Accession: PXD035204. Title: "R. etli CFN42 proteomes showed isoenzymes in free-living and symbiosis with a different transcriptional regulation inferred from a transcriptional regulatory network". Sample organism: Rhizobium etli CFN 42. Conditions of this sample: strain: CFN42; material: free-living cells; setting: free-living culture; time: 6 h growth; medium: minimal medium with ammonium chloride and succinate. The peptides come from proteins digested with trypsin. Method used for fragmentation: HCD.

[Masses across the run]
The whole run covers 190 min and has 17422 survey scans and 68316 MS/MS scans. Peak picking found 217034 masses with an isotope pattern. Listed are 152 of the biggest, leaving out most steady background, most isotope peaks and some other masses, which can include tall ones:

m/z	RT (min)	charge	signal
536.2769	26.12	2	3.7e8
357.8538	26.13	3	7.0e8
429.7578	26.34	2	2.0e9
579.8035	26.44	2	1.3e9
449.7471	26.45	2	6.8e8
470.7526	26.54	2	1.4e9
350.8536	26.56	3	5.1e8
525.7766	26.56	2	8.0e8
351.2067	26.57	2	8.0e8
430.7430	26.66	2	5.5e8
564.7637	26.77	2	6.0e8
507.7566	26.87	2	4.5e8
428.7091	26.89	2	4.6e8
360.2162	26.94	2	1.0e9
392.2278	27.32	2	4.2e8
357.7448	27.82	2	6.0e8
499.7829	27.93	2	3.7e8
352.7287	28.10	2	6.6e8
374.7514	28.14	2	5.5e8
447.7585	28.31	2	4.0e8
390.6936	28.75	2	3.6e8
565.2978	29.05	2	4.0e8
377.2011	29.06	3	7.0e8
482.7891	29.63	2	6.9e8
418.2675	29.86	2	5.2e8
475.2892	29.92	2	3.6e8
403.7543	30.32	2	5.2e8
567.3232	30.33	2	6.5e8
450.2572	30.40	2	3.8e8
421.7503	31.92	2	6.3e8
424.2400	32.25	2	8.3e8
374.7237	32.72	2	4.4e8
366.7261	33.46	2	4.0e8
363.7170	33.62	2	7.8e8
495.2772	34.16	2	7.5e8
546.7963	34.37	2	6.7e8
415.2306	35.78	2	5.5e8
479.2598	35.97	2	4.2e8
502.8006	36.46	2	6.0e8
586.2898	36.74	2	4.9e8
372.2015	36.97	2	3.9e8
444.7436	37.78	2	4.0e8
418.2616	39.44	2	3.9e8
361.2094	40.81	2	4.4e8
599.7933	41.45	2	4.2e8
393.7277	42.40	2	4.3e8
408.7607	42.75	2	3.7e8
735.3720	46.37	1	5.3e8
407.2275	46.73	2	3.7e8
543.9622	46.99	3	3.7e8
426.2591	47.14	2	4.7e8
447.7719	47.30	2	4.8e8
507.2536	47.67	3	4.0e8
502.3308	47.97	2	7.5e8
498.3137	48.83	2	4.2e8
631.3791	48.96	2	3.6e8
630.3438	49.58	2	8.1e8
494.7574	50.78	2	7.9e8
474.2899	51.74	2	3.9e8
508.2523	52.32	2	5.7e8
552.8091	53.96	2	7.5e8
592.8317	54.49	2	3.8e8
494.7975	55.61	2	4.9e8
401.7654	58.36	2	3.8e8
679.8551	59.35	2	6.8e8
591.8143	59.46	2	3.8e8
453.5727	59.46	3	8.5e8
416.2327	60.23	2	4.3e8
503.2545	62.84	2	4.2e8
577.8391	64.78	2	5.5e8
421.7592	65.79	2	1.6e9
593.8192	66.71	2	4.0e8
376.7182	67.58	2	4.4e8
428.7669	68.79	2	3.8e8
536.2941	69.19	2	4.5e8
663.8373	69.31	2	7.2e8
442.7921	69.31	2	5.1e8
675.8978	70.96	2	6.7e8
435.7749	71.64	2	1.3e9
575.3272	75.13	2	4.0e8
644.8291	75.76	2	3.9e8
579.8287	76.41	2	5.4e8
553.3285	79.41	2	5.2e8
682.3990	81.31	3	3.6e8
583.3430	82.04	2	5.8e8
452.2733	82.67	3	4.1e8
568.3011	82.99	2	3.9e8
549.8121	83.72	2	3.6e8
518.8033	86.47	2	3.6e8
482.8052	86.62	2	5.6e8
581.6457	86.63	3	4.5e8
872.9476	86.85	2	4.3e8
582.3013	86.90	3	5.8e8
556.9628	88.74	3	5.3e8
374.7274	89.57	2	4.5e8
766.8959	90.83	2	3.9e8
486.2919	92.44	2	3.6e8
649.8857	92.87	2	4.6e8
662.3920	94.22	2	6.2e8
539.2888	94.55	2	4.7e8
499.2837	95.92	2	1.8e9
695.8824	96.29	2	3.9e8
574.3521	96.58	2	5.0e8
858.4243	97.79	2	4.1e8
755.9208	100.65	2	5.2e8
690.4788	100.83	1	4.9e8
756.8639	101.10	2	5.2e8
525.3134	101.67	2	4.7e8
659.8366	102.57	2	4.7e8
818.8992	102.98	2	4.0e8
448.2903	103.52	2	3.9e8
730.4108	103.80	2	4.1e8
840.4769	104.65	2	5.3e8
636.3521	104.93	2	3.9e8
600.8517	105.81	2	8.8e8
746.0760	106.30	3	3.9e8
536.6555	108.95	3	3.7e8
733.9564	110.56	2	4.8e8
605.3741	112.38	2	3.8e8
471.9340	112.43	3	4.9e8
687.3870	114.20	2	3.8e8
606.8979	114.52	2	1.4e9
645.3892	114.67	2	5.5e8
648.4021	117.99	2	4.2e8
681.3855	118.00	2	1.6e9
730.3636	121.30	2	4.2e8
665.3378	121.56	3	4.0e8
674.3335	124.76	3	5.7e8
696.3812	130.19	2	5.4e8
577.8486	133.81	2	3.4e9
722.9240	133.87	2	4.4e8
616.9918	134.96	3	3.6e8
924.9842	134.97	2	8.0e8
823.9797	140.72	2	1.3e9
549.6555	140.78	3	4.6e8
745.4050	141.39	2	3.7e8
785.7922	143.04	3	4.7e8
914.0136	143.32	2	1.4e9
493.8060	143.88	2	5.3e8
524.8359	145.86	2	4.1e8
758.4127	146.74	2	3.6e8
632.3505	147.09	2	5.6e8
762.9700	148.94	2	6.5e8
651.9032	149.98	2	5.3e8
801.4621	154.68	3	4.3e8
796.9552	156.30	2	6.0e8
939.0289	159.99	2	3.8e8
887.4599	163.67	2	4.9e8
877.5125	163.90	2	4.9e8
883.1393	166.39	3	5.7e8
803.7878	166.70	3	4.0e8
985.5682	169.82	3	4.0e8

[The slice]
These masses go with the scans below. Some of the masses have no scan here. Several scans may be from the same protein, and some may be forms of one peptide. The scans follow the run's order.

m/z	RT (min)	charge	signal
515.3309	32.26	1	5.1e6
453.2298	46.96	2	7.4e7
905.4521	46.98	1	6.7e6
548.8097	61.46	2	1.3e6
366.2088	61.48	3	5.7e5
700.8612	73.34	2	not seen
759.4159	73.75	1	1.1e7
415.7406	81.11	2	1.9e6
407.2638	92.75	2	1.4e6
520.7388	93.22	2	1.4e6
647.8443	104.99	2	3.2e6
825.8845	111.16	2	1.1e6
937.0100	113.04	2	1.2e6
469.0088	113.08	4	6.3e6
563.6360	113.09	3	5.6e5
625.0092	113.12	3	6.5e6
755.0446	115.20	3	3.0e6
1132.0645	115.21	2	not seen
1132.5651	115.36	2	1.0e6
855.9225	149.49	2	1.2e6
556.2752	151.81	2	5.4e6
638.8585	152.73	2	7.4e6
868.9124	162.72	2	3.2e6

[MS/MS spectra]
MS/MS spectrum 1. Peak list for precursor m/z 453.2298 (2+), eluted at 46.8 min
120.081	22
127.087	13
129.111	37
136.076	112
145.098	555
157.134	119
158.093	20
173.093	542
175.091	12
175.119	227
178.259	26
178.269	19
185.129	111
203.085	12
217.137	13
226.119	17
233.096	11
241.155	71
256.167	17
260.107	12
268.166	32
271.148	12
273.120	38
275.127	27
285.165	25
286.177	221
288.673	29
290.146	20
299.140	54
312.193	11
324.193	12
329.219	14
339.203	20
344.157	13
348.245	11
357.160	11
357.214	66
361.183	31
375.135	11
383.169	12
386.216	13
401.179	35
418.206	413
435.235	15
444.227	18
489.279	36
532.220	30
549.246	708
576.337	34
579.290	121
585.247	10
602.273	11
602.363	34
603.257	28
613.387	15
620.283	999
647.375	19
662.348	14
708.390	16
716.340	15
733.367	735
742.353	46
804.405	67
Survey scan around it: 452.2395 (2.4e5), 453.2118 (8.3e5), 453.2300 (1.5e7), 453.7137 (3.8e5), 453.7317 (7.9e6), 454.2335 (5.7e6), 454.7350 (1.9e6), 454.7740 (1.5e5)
Peak assignments:
  620.283 y6
  733.367 y7
  549.246 y5
  145.098 a2
  173.093 b2
  418.206 y4
  175.119 y1
  286.177 b3
  157.134 int. AL-CO
  185.129 int. AL
  804.405 y8
  357.214 b4
  273.120 y2-NH3
  401.179 y4-NH3
  268.166 b3-H2O
  361.183 y3
  532.220 y5-NH3
  603.257 y6-NH3
  275.127 y5^2
  158.093 y1-NH3
  290.146 y2
  339.203 b4-H2O
  444.227 p-H2O^2
  256.167 int. ALA
  716.340 y7-NH3
  329.219 a4
  344.157 y3-NH3
  203.085 int. AM
  175.091 int. AM-CO
  260.107 int. AMG
  375.135 int. MGAD
  602.273 y6-H2O
Candidates:
1. TALAMGADR	very high

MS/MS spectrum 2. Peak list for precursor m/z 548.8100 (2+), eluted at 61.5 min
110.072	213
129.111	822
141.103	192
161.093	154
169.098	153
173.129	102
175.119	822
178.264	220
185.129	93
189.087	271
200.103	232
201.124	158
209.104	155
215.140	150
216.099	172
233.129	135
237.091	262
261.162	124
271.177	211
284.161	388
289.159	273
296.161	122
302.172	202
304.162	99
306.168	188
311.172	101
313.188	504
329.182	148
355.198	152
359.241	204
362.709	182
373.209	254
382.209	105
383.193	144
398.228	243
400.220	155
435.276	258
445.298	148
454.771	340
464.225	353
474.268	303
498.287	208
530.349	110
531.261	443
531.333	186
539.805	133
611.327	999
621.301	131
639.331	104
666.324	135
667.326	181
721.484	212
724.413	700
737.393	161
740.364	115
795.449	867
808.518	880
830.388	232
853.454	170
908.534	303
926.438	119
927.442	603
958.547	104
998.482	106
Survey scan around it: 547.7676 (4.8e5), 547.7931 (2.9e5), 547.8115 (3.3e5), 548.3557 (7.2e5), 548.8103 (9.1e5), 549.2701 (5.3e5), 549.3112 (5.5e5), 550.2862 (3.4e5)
Peak assignments:
  611.327 y5
  795.449 y7
  175.119 y1
  724.413 y6
  284.161 b3-H2O
  454.771 y8^2
  474.268 y4
  908.534 y8
  189.087 b2
  373.209 b4
  398.228 y7^2
  110.072 Imm-H
  271.177 y2-NH3
  498.287 y9^2
  359.241 y3
  302.172 b3
  306.168 y5^2
  362.709 y6^2
  201.124 int. SL
  161.093 a2
  355.198 b4-H2O
  539.805 p-H2O^2
  173.129 int. SL-CO
  185.129 int. LA
Candidates:
1. TSLALHDAIR	very high

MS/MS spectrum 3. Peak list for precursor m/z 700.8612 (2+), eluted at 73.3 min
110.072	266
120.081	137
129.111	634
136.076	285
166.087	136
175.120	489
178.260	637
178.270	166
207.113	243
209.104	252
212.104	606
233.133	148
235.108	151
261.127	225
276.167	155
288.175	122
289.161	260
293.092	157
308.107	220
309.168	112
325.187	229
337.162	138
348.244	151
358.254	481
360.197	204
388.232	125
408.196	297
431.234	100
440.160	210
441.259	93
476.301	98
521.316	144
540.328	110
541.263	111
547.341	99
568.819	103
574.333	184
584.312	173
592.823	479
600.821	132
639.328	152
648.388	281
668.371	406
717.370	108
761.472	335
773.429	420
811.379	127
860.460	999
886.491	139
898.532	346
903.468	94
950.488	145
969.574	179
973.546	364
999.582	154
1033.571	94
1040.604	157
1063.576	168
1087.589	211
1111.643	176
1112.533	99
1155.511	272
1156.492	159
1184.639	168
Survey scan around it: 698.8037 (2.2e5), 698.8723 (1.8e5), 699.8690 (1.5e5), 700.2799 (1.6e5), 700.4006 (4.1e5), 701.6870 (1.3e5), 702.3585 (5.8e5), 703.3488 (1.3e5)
Peak assignments:
  860.460 y8
  175.120 y1
  592.823 y11^2
  773.429 y7
  973.546 y9
  289.161 y2
  325.187 int. PNL
  1087.589 y10
  574.333 y5
  584.312 y11-NH3^2
  1184.639 y11
  388.232 y3
  541.263 b5
Candidates:
1. TDPNLSAQSVVNR	very high

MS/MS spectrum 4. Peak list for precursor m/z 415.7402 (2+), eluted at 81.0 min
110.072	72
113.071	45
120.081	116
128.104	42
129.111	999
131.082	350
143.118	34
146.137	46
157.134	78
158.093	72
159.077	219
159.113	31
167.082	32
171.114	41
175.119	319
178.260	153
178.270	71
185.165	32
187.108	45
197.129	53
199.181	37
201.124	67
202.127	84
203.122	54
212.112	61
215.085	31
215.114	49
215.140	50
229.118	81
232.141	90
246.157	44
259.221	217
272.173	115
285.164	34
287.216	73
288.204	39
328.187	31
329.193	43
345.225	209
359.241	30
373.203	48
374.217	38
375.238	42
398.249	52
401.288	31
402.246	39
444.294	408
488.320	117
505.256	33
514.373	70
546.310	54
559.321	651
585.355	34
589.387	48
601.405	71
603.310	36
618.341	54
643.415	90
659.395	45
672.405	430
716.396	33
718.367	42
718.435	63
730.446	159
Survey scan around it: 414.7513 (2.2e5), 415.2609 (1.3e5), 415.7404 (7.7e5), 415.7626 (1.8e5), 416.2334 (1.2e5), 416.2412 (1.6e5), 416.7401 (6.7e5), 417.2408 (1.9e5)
Peak assignments:
  559.321 y5
  672.405 y6
  444.294 y4
  131.082 a2
  175.119 y1
  159.077 b2
  345.225 y3
  232.141 y2
  229.118 int. LD
  158.093 y1-NH3
  201.124 int. LD-CO
  215.114 y2-NH3
  171.114 int. IG
  143.118 int. IG-CO
  328.187 int. LDV
Candidates:
1. SALDVIGR	very high

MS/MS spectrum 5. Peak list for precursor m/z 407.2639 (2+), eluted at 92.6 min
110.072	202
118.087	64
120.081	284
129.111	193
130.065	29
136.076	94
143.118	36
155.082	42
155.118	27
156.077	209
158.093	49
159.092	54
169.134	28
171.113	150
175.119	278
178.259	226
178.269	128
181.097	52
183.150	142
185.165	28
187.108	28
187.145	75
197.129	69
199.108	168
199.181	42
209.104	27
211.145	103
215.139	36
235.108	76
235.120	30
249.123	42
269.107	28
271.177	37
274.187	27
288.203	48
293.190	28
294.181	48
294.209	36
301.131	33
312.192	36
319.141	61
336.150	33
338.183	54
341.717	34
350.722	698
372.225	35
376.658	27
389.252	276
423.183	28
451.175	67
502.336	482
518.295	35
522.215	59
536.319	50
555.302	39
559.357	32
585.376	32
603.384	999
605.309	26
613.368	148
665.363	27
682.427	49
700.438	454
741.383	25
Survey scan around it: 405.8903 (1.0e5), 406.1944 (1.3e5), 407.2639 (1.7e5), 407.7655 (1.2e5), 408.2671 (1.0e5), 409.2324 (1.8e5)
Peak assignments:
  603.384 y5
  350.722 y6^2
  502.336 y4
  700.438 y6
  175.119 y1
  389.252 y3
  199.108 int. PT
  171.113 int. PT-CO
  183.150 a2
  211.145 b2
  187.145 int. TI-CO
  197.129 int. TI-H2O
  181.097 int. PT-H2O
  158.093 y1-NH3
  682.427 y6-H2O
  294.181 b3-H2O
  288.203 y2
  271.177 y2-NH3
  215.139 int. TI
  312.192 b3
  372.225 y3-NH3
  341.717 y6-H2O^2
  585.376 y5-H2O
  293.190 y5-H2O^2
Candidates:
1. LPTITIR	very high

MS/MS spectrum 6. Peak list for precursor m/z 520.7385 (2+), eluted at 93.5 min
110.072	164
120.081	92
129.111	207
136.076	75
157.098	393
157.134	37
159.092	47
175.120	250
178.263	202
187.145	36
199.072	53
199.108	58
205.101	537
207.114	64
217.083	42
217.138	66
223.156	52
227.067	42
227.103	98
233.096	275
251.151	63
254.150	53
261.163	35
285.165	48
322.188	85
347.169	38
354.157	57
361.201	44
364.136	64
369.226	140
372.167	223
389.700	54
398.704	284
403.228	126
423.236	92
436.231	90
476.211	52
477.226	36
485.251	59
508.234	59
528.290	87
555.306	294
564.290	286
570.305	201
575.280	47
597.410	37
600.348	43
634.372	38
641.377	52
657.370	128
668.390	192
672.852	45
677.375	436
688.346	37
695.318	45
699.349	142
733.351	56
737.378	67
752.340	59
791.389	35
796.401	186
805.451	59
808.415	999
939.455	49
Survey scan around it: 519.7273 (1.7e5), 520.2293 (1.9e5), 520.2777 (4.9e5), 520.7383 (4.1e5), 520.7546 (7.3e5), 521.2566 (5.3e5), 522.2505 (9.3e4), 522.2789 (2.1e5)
Peak assignments:
  398.704 y6^2
  175.120 y1
  570.305 y4
  796.401 y6
  699.349 y5
  120.081 Imm-F
  423.236 y3
  322.188 y2
  389.700 y6-H2O^2
  227.067 b2-H2O
  217.083 a2
Candidates:
1. EDPEFTFR	very high
Probable second peptide in the scan: TMMLQNFR (2+), giving b2 233.096, b3 364.136, y3 436.231, y4 564.290, y5 677.375, y6 808.415, y7 939.455

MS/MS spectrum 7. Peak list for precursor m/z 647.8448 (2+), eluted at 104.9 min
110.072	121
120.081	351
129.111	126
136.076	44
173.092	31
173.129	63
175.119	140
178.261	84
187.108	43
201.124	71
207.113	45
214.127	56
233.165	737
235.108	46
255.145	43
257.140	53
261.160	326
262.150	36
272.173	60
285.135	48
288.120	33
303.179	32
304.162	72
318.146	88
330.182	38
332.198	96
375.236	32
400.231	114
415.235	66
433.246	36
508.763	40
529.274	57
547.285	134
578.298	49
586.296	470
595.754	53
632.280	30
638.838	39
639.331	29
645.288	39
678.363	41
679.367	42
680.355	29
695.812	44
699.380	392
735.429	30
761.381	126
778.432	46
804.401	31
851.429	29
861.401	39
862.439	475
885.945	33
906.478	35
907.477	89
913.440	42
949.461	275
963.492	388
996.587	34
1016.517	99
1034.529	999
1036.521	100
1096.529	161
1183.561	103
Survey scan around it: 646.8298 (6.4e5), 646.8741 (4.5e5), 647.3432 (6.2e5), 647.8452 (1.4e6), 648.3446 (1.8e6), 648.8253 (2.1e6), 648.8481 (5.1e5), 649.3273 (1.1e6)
Peak assignments:
  1034.529 y10
  233.165 a2
  862.439 y8
  586.296 y6
  699.380 y7
  963.492 y9
  120.081 Imm-F
  261.160 b2
  175.119 y1
  400.231 y4
  1016.517 y10-H2O
  332.198 b3
  415.235 b4-H2O
  272.173 y2
  529.274 y5
  578.298 b5-H2O
  285.135 y6-NH3^2
  136.076 Imm-Y
  255.145 y2-NH3
  508.763 y10-H2O^2
  638.838 p-H2O^2
  433.246 b4
  173.092 int. AT
  639.331 p-NH3^2
Candidates:
1. FIATYIGEGAPR	very high
Probable second peptide in the scan: LSFSTDVGESVR (2+), giving b2 201.124, y5 547.285, y7 761.381, y9 949.461, y10 1096.529, y11 1183.561

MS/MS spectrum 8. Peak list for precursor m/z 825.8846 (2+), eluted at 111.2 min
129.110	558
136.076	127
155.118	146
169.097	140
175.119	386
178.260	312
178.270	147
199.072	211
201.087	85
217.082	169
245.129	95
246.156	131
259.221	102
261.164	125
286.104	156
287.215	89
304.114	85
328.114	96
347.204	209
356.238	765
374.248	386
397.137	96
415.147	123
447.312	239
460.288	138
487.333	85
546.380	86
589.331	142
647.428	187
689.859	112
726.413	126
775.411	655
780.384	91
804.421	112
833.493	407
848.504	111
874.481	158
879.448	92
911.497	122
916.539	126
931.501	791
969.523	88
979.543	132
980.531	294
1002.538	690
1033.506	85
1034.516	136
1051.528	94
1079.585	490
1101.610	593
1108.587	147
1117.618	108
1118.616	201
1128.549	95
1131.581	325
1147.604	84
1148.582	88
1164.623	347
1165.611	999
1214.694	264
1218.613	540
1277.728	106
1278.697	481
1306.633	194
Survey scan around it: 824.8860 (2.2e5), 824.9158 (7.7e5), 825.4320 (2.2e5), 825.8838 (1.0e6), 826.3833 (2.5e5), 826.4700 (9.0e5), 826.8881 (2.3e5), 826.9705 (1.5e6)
Peak assignments:
  931.501 y8
  1002.538 y9
  775.411 y6
  1218.613 y11
  175.119 y1
  1131.581 y10
  199.072 b2-H2O
  347.204 y3
  217.082 b2
  874.481 y7
  286.104 b3-H2O
  589.331 y5
  460.288 y4
  246.156 y2
  415.147 b4-H2O
  304.114 b3
Candidates:
1. ESSESEAGVWEITAR	very high

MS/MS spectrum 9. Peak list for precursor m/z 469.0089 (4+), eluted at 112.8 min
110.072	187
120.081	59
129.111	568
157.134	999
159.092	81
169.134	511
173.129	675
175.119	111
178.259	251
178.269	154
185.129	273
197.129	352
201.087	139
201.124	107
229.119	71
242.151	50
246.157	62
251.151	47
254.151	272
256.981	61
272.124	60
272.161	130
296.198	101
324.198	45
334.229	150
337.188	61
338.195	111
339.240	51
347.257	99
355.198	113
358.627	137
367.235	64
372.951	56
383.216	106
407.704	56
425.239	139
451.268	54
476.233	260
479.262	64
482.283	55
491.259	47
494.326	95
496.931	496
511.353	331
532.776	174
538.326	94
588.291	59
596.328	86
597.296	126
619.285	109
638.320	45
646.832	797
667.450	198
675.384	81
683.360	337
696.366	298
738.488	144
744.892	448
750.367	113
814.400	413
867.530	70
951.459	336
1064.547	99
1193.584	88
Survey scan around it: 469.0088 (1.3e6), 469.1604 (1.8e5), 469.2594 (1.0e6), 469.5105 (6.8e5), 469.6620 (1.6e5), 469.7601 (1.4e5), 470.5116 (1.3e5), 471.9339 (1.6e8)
Peak assignments:
  157.134 a2
  646.832 y11^2
  173.129 int. IS-CO
  169.134 int. PV-CO
  496.931 y13^3
  744.892 y13^2
  814.400 y7
  197.129 int. PV
  683.360 y6
  951.459 y8
  185.129 b2
  254.151 b3-H2O
  476.233 y8^2
  110.072 Imm-H
  532.776 y9^2
  425.239 int. PVVE
  272.161 b3
  597.296 y10^2
  175.119 y1
  201.124 int. IS
  383.216 y3
  296.198 int. PVV
  1064.547 y9
  538.326 int. PVVEL
  1193.584 y10
  596.328 y5
  675.384 int. PVVELH
  229.119 int. VE
  367.235 b4-H2O
  479.262 int. VELH
  246.157 y2
  588.291 y10-H2O^2
  407.704 y7^2
  482.283 y4
  251.151 int. LH
  638.320 y11-NH3^2
Candidates:
1. AISIPVVELHMSNVHAR	very high

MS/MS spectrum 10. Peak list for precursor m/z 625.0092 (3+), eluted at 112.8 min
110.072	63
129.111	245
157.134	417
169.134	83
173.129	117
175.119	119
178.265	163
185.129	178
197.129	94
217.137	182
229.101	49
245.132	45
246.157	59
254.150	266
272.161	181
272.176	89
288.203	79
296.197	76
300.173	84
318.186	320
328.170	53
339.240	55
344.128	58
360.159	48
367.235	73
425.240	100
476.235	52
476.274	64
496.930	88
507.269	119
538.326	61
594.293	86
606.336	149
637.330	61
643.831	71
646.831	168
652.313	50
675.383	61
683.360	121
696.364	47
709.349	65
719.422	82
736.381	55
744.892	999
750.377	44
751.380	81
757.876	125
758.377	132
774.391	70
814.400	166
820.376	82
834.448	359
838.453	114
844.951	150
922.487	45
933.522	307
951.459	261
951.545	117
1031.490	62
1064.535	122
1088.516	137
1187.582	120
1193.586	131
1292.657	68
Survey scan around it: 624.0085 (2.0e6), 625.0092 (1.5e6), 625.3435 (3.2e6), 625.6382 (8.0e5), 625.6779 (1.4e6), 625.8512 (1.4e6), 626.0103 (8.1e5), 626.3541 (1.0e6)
The same neutral mass as scan 9, at another charge and at about the same time. The peaks in common include scan 9's y6, y7, y8, y8^2, y9, y10, y11^2 and y13^2.
Peak assignments:
  744.892 y13^2
  157.134 a2
  254.150 b3-H2O
  951.459 y8
  272.161 b3
  185.129 b2
  646.831 y11^2
  814.400 y7
  844.951 y15^2
  1193.586 y10
  1064.535 y9
  683.360 y6
  175.119 y1
  425.240 int. PVVE
  197.129 int. PV
  169.134 int. PV-CO
  296.197 int. PVV
  367.235 b4-H2O
  1292.657 y11
  110.072 Imm-H
  538.326 int. PVVEL
  675.383 int. PVVELH
  246.157 y2
  736.381 y13-NH3^2
  476.235 y8^2
Candidates:
1. AISIPVVELHMSNVHAR	very high

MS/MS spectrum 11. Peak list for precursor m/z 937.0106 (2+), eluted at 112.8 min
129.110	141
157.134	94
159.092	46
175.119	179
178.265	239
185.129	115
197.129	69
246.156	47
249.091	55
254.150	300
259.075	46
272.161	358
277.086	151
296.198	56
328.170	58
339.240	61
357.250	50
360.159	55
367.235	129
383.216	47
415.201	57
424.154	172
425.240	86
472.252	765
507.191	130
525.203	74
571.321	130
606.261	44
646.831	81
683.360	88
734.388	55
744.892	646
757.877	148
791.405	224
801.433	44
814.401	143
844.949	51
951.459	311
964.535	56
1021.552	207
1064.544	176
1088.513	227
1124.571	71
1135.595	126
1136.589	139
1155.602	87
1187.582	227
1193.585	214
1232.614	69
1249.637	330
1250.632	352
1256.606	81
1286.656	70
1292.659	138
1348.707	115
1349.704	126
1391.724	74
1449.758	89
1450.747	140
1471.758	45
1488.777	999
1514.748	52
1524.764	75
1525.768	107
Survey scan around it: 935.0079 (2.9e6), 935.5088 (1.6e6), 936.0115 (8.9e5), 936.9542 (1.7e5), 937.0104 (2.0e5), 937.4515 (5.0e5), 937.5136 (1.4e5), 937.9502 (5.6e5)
Same neutral mass as scan 9, in a different charge state and at about the same time. The peaks in common include scan 9's y3, y6, y7, y8, y9, y10, y11^2 and y13^2.
Peak assignments:
  1488.777 y13
  744.892 y13^2
  272.161 b3
  951.459 y8
  254.150 b3-H2O
  1193.585 y10
  175.119 y1
  1064.544 y9
  814.401 y7
  1292.659 y11
  367.235 b4-H2O
  185.129 b2
  157.134 a2
  683.360 y6
  425.240 int. PVVE
  646.831 y11^2
  197.129 int. PV
  296.198 int. PVV
  844.949 y15^2
  383.216 y3
  246.156 y2
  1471.758 y13-NH3
  801.433 y14^2
Candidates:
1. AISIPVVELHMSNVHAR	very high

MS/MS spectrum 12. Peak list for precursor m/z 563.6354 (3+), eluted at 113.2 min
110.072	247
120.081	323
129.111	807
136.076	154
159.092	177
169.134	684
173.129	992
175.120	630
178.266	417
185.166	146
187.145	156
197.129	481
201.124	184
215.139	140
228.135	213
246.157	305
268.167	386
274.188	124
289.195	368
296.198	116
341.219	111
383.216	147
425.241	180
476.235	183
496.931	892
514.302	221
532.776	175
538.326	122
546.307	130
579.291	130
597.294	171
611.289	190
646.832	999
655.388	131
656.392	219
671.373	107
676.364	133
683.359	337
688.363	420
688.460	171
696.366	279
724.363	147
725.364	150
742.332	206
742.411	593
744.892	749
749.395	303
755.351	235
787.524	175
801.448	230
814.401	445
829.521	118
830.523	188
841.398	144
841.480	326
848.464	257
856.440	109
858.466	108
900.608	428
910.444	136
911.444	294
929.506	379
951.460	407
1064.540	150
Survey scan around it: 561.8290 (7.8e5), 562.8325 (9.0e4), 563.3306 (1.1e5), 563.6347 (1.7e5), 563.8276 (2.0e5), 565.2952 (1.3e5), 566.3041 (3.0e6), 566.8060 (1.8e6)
Relative to scan 10, the neutral mass is about 184.12 Da lighter. Recurring here: scan 10's y2, y6, y7, y8, y8^2, y9, y11^2 and y13^2.
Peak assignments:
  646.832 y11^2
  173.129 a2
  496.931 y13^3
  744.892 y13^2
  175.120 y1
  814.401 y7
  951.460 y8
  683.359 y6
  246.157 y2
  696.366 y12^2
  110.072 Imm-H
  201.124 b2
  476.235 y8^2
  425.241 int. PVVE
  532.776 y9^2
  597.294 y10^2
  1064.540 y9
  383.216 y3
  538.326 int. PVVEL
  296.198 int. PVV
Candidates:
1. SIPVVELHMSNVHAR	very high

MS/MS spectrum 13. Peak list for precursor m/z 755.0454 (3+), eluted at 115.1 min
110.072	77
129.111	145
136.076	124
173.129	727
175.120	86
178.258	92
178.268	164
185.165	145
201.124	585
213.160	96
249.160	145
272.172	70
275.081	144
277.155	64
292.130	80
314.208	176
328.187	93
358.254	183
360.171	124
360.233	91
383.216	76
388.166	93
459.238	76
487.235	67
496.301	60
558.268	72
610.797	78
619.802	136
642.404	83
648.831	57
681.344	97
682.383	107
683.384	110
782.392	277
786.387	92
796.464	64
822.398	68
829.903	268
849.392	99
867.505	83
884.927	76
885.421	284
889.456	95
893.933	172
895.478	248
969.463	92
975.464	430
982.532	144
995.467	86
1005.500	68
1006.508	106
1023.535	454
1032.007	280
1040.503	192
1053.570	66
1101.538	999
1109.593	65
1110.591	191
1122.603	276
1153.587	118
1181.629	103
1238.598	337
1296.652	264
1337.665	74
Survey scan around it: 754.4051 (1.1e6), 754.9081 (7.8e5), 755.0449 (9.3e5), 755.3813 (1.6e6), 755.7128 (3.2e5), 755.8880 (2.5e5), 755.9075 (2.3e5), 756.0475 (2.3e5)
Peak assignments:
  1101.538 y10
  173.129 a2
  201.124 b2
  975.464 y17^2
  1238.598 y11
  885.421 y16-NH3^2
  1032.007 y18^2
  829.903 y15^2
  314.208 b3
  893.933 y16^2
  249.160 int. IY-CO
  619.802 y11^2
  136.076 Imm-Y
  889.456 y8
  786.387 y14^2
  175.120 y1
  292.130 int. YQ
  610.797 y11-H2O^2
  110.072 Imm-H
  884.927 y16-H2O^2
  1337.665 y12
  272.172 y2
  277.155 int. IY
Candidates:
1. TVIYQSSFVHPDC(cam)TTAALPR	very high
Probable second peptide in the scan: VLDAGADAIWIHAR (2+), giving b2 213.160, b3 328.187, y3 383.216, y4 496.301, y5 682.383, y10 1109.593

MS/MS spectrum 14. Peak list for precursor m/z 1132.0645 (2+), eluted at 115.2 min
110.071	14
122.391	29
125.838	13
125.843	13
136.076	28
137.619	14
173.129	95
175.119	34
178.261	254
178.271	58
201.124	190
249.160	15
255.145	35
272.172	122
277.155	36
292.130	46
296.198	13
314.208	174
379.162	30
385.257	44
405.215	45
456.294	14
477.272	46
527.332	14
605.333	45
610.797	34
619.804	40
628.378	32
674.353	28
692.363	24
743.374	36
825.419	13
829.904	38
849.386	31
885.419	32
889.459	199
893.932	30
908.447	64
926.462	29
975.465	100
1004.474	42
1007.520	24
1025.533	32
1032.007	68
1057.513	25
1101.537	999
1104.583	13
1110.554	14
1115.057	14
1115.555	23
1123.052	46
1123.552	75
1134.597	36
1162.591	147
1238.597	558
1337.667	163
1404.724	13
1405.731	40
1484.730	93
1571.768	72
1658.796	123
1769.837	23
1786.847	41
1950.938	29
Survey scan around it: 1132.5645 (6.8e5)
The same neutral mass as scan 13, in a different charge state and at about the same time. The peaks in common include that scan's y10, y11, y11^2, y12, y15^2, y16^2, y17^2 and y18^2.
Peak assignments:
  1101.537 y10
  1238.597 y11
  889.459 y8
  201.124 b2
  314.208 b3
  1337.667 y12
  1162.591 b10
  1658.796 y15
  272.172 y2
  975.465 y17^2
  173.129 a2
  1484.730 y13
  1123.552 p-NH3^2
  1571.768 y14
  1032.007 y18^2
  908.447 b8-H2O
  292.130 int. YQ
  477.272 b4
  1123.052 p-H2O^2
  605.333 b5
  405.215 int. IYQ
  385.257 y3
  1786.847 y16
  619.804 y11^2
  829.904 y15^2
  277.155 int. IY
  1134.597 a10
  255.145 y2-NH3
  610.797 y11-H2O^2
  175.119 y1
  628.378 y6
  1025.533 b9
  885.419 y16-NH3^2
  893.932 y16^2
  379.162 int. YQS
  926.462 b8
  674.353 b6-H2O
  136.076 Imm-Y
  1007.520 b9-H2O
  692.363 b6
  1769.837 y16-NH3
  249.160 int. IY-CO
  110.071 Imm-H
  456.294 y4
  527.332 y5
  296.198 b3-H2O
Candidates:
1. TVIYQSSFVHPDC(cam)TTAALPR	very high

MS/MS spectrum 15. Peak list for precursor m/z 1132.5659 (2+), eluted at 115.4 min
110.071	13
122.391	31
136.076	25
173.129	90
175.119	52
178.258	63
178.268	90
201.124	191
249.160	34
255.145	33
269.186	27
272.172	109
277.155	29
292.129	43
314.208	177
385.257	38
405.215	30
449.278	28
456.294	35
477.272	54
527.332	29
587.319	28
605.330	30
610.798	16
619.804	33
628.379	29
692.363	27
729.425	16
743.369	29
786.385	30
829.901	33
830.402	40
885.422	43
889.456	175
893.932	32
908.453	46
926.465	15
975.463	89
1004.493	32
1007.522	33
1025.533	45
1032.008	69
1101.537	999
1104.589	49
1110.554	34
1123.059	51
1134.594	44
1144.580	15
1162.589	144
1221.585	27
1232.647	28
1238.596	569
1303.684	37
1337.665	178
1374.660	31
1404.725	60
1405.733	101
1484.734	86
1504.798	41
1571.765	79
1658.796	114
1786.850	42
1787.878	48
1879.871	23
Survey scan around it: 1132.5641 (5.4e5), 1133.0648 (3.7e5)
Peak assignments:
  1101.537 y10
  1238.596 y11
  201.124 b2
  1337.665 y12
  314.208 b3
  889.456 y8
  1162.589 b10
  1658.796 y15
  272.172 y2
  173.129 a2
  975.463 y17^2
  1484.734 y13
  1571.765 y14
  1032.008 y18^2
  477.272 b4
  175.119 y1
  1123.059 p-H2O^2
  908.453 b8-H2O
  1025.533 b9
  1134.594 a10
  292.129 int. YQ
  885.422 y16-NH3^2
  1786.850 y16
  830.402 y15^2+i
  385.257 y3
  456.294 y4
  249.160 int. IY-CO
  619.804 y11^2
  255.145 y2-NH3
  1007.522 b9-H2O
  829.901 y15^2
  893.932 y16^2
  1004.493 y9
  1374.660 b12
  786.385 y14^2
  405.215 int. IYQ
  605.330 b5
  527.332 y5
  277.155 int. IY
  628.379 y6
  587.319 b5-H2O
  449.278 a4
  692.363 b6
  136.076 Imm-Y
  729.425 y7
  610.798 y11-H2O^2
  926.465 b8
  1144.580 b10-H2O
  110.071 Imm-H
Candidates:
1. TVIYQSSFVHPDC(cam)TTAALPR isolated at M+1	very high

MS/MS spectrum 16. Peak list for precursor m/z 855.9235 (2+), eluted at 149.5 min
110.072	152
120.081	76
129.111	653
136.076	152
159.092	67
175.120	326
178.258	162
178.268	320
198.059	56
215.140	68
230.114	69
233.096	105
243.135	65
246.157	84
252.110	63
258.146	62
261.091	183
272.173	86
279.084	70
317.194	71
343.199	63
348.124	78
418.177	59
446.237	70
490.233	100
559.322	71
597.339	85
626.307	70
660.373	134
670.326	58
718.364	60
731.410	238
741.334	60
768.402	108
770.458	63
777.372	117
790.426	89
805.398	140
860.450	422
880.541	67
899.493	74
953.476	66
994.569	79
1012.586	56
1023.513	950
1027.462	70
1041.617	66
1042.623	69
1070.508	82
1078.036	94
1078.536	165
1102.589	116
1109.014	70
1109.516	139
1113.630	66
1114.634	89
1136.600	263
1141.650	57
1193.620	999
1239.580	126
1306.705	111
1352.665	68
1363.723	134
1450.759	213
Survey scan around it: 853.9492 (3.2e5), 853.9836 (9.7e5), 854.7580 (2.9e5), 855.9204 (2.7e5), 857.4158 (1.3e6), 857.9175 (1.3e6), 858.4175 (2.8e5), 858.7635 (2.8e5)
Peak assignments:
  1193.620 y11
  1023.513 y9
  860.450 y8
  175.120 y1
  1136.600 y10
  731.410 y7
  1450.759 y14
  261.091 b2
  136.076 Imm-Y
  1363.723 y13
  660.373 y6
  1306.705 y12
  233.096 a2
  246.157 y2
  348.124 b3
  317.194 y3
  559.322 y5
  446.237 y4
  215.140 int. TL
  243.135 int. LE
  258.146 int. SGL
  670.326 b7-H2O
Candidates:
1. MESGLGLYEATLEAAR	very high

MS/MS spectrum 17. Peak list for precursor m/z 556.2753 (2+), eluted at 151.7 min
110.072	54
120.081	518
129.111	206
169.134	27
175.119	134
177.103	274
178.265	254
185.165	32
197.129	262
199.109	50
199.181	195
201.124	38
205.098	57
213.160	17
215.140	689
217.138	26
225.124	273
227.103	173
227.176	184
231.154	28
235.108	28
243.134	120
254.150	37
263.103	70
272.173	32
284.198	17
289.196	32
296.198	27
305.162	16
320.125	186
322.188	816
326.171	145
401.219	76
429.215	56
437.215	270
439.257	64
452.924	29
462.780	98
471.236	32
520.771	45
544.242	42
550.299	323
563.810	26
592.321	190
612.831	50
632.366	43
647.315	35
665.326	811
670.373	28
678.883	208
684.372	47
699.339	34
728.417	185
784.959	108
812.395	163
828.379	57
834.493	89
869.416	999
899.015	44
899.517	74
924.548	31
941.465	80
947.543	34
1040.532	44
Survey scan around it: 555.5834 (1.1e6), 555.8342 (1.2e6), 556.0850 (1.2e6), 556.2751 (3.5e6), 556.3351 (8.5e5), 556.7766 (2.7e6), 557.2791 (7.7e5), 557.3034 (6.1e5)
Peak assignments:
  869.416 y7
  322.188 y2
  665.326 y5
  215.140 a2
  120.081 Imm-F
  550.299 y4
  177.103 int. GF-CO
  225.124 b2-H2O
  437.215 y3
  320.125 int. GFD
  812.395 y6
  175.119 y1
  243.134 b2
  263.103 int. FD
  205.098 int. GF
  429.215 b4-H2O
  544.242 b5-H2O
  647.315 y5-H2O
  235.108 int. FD-CO
  305.162 y2-NH3
Candidates:
1. ELGFDIDFR	very high

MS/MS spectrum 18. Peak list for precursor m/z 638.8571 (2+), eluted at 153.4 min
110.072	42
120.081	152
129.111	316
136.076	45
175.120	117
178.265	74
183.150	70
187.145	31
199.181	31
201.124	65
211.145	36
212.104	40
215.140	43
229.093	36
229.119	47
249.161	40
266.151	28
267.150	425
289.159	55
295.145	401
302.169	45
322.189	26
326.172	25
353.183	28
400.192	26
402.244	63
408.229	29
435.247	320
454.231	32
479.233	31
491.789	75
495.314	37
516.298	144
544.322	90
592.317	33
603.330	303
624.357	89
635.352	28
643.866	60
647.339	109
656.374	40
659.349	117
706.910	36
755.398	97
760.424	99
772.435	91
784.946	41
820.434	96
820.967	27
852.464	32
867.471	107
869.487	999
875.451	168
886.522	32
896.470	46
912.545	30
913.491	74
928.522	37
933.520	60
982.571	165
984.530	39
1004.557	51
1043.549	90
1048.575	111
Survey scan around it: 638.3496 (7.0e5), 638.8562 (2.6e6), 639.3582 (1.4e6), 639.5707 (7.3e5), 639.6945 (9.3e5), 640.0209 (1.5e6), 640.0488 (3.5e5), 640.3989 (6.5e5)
Peak assignments:
  869.487 y7
  267.150 a2
  295.145 b2
  435.247 y7^2
  982.571 y8
  120.081 Imm-F
  175.120 y1
  659.349 y5
  772.435 y6
  544.322 y4
  491.789 y8^2
  183.150 int. LP-CO
  201.124 int. LD-CO
  229.119 int. LD
  211.145 int. LP
  852.464 y7-NH3
  454.231 int. PLDQ
  408.229 b3
  326.172 int. PLD
Candidates:
1. FFLPLDQQLR	very high

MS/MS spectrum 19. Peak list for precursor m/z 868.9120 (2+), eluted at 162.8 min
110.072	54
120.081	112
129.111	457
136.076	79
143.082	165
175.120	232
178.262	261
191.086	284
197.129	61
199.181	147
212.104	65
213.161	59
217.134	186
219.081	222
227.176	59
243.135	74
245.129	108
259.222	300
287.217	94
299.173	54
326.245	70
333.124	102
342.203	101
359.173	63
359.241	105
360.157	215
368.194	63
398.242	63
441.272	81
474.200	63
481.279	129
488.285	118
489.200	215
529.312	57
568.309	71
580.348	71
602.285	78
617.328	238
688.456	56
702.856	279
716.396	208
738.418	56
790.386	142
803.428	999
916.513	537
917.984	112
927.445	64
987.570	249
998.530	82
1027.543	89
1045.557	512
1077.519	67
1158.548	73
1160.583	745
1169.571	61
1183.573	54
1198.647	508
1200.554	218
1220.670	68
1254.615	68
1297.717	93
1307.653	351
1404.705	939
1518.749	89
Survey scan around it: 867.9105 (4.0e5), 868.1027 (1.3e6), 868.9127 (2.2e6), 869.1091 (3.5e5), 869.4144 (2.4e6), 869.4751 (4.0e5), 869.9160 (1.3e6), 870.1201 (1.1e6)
Peak assignments:
  803.428 y7
  1404.705 y12
  1160.583 y10
  916.513 y8
  1045.557 y9
  1307.653 y11
  191.086 a2
  702.856 y12^2
  617.328 y5
  175.120 y1
  219.081 b2
  360.157 int. PFD
  489.200 int. PFDE
  716.396 y6
  217.134 int. PF-CO
  488.285 y4
  120.081 Imm-F
  245.129 int. PF
  359.241 y3
  333.124 b3
  1518.749 y13
  1027.543 y9-H2O
  602.285 int. PFDEI
  243.135 int. EI
  212.104 int. NP
  474.200 int. NPFD
  359.173 int. NPF
Candidates:
1. SMNPFDEISVEEALR	very high

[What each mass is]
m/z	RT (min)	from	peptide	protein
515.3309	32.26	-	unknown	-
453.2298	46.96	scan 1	TALAMGADR	etfBf
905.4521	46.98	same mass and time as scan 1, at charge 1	TALAMGADR	etfBf
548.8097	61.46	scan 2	TSLALHDAIR	aroQ-1
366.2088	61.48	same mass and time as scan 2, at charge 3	TSLALHDAIR	aroQ-1
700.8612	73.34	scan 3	TDPNLSAQSVVNR	Efflux pump membrane transporter (Q2K4R7)
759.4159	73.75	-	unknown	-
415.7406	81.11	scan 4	SALDVIGR	Efflux pump membrane transporter (Q2K4R7)
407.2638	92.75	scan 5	LPTITIR	Multidrug efflux transporter protein (Q2K3Z4)
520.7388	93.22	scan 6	EDPEFTFR	Multidrug efflux transporter protein (Q2K3Z4)
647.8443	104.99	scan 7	FIATYIGEGAPR	Multidrug efflux transporter protein (Q2K3Z4)
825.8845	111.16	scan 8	ESSESEAGVWEITAR	Hypothetical conserved protein (Q2JZW1)
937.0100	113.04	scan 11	AISIPVVELHMSNVHAR	aroQ-1
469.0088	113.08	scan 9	AISIPVVELHMSNVHAR	aroQ-1
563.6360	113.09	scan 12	SIPVVELHMSNVHAR	aroQ-1
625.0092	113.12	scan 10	AISIPVVELHMSNVHAR	aroQ-1
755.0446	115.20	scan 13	TVIYQSSFVHPDC(cam)TTAALPR	Hypothetical conserved protein (Q2JZW1)
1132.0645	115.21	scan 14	TVIYQSSFVHPDC(cam)TTAALPR	Hypothetical conserved protein (Q2JZW1)
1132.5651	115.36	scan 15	TVIYQSSFVHPDC(cam)TTAALPR isolated at M+1	Hypothetical conserved protein (Q2JZW1)
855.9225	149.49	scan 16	MESGLGLYEATLEAAR	Efflux pump membrane transporter (Q2K4R7)
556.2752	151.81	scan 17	ELGFDIDFR	aroQ-1
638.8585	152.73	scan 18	FFLPLDQQLR	Multidrug efflux transporter protein (Q2K3Z4)
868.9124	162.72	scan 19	SMNPFDEISVEEALR	etfBf

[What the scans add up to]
- Scans 1 and 19: 2 peptides of Electron transfer flavoprotein subunit beta (etfBf, Q2JYP1). These scans cover residues 34-48 and 74-82 of its 249 residues.
- Scans 2, 9, 10, 11, 12 and 17: 4 peptides of 3-dehydroquinate dehydratase (aroQ-1, A0AAN1BES8). These scans cover residues 42-50 and 82-108 of its 145 residues.
- Scans 3, 4 and 16: 3 peptides of Efflux pump membrane transporter (RHE_CH03412, Q2K4R7). These scans cover residues 307-314, 633-645 and 947-962 of its 1036 residues.
- Scans 5, 6, 7 and 18: 4 peptides of Multidrug efflux transporter protein (RHE_CH03687, Q2K3Z4). These scans cover residues 46-53, 599-620 and 810-816 of its 1048 residues.
- Scans 8, 13, 14 and 15: 2 peptides of Hypothetical conserved protein (RHE_PE00428, Q2JZW1). These scans cover residues 40-59 and 119-133 of its 138 residues.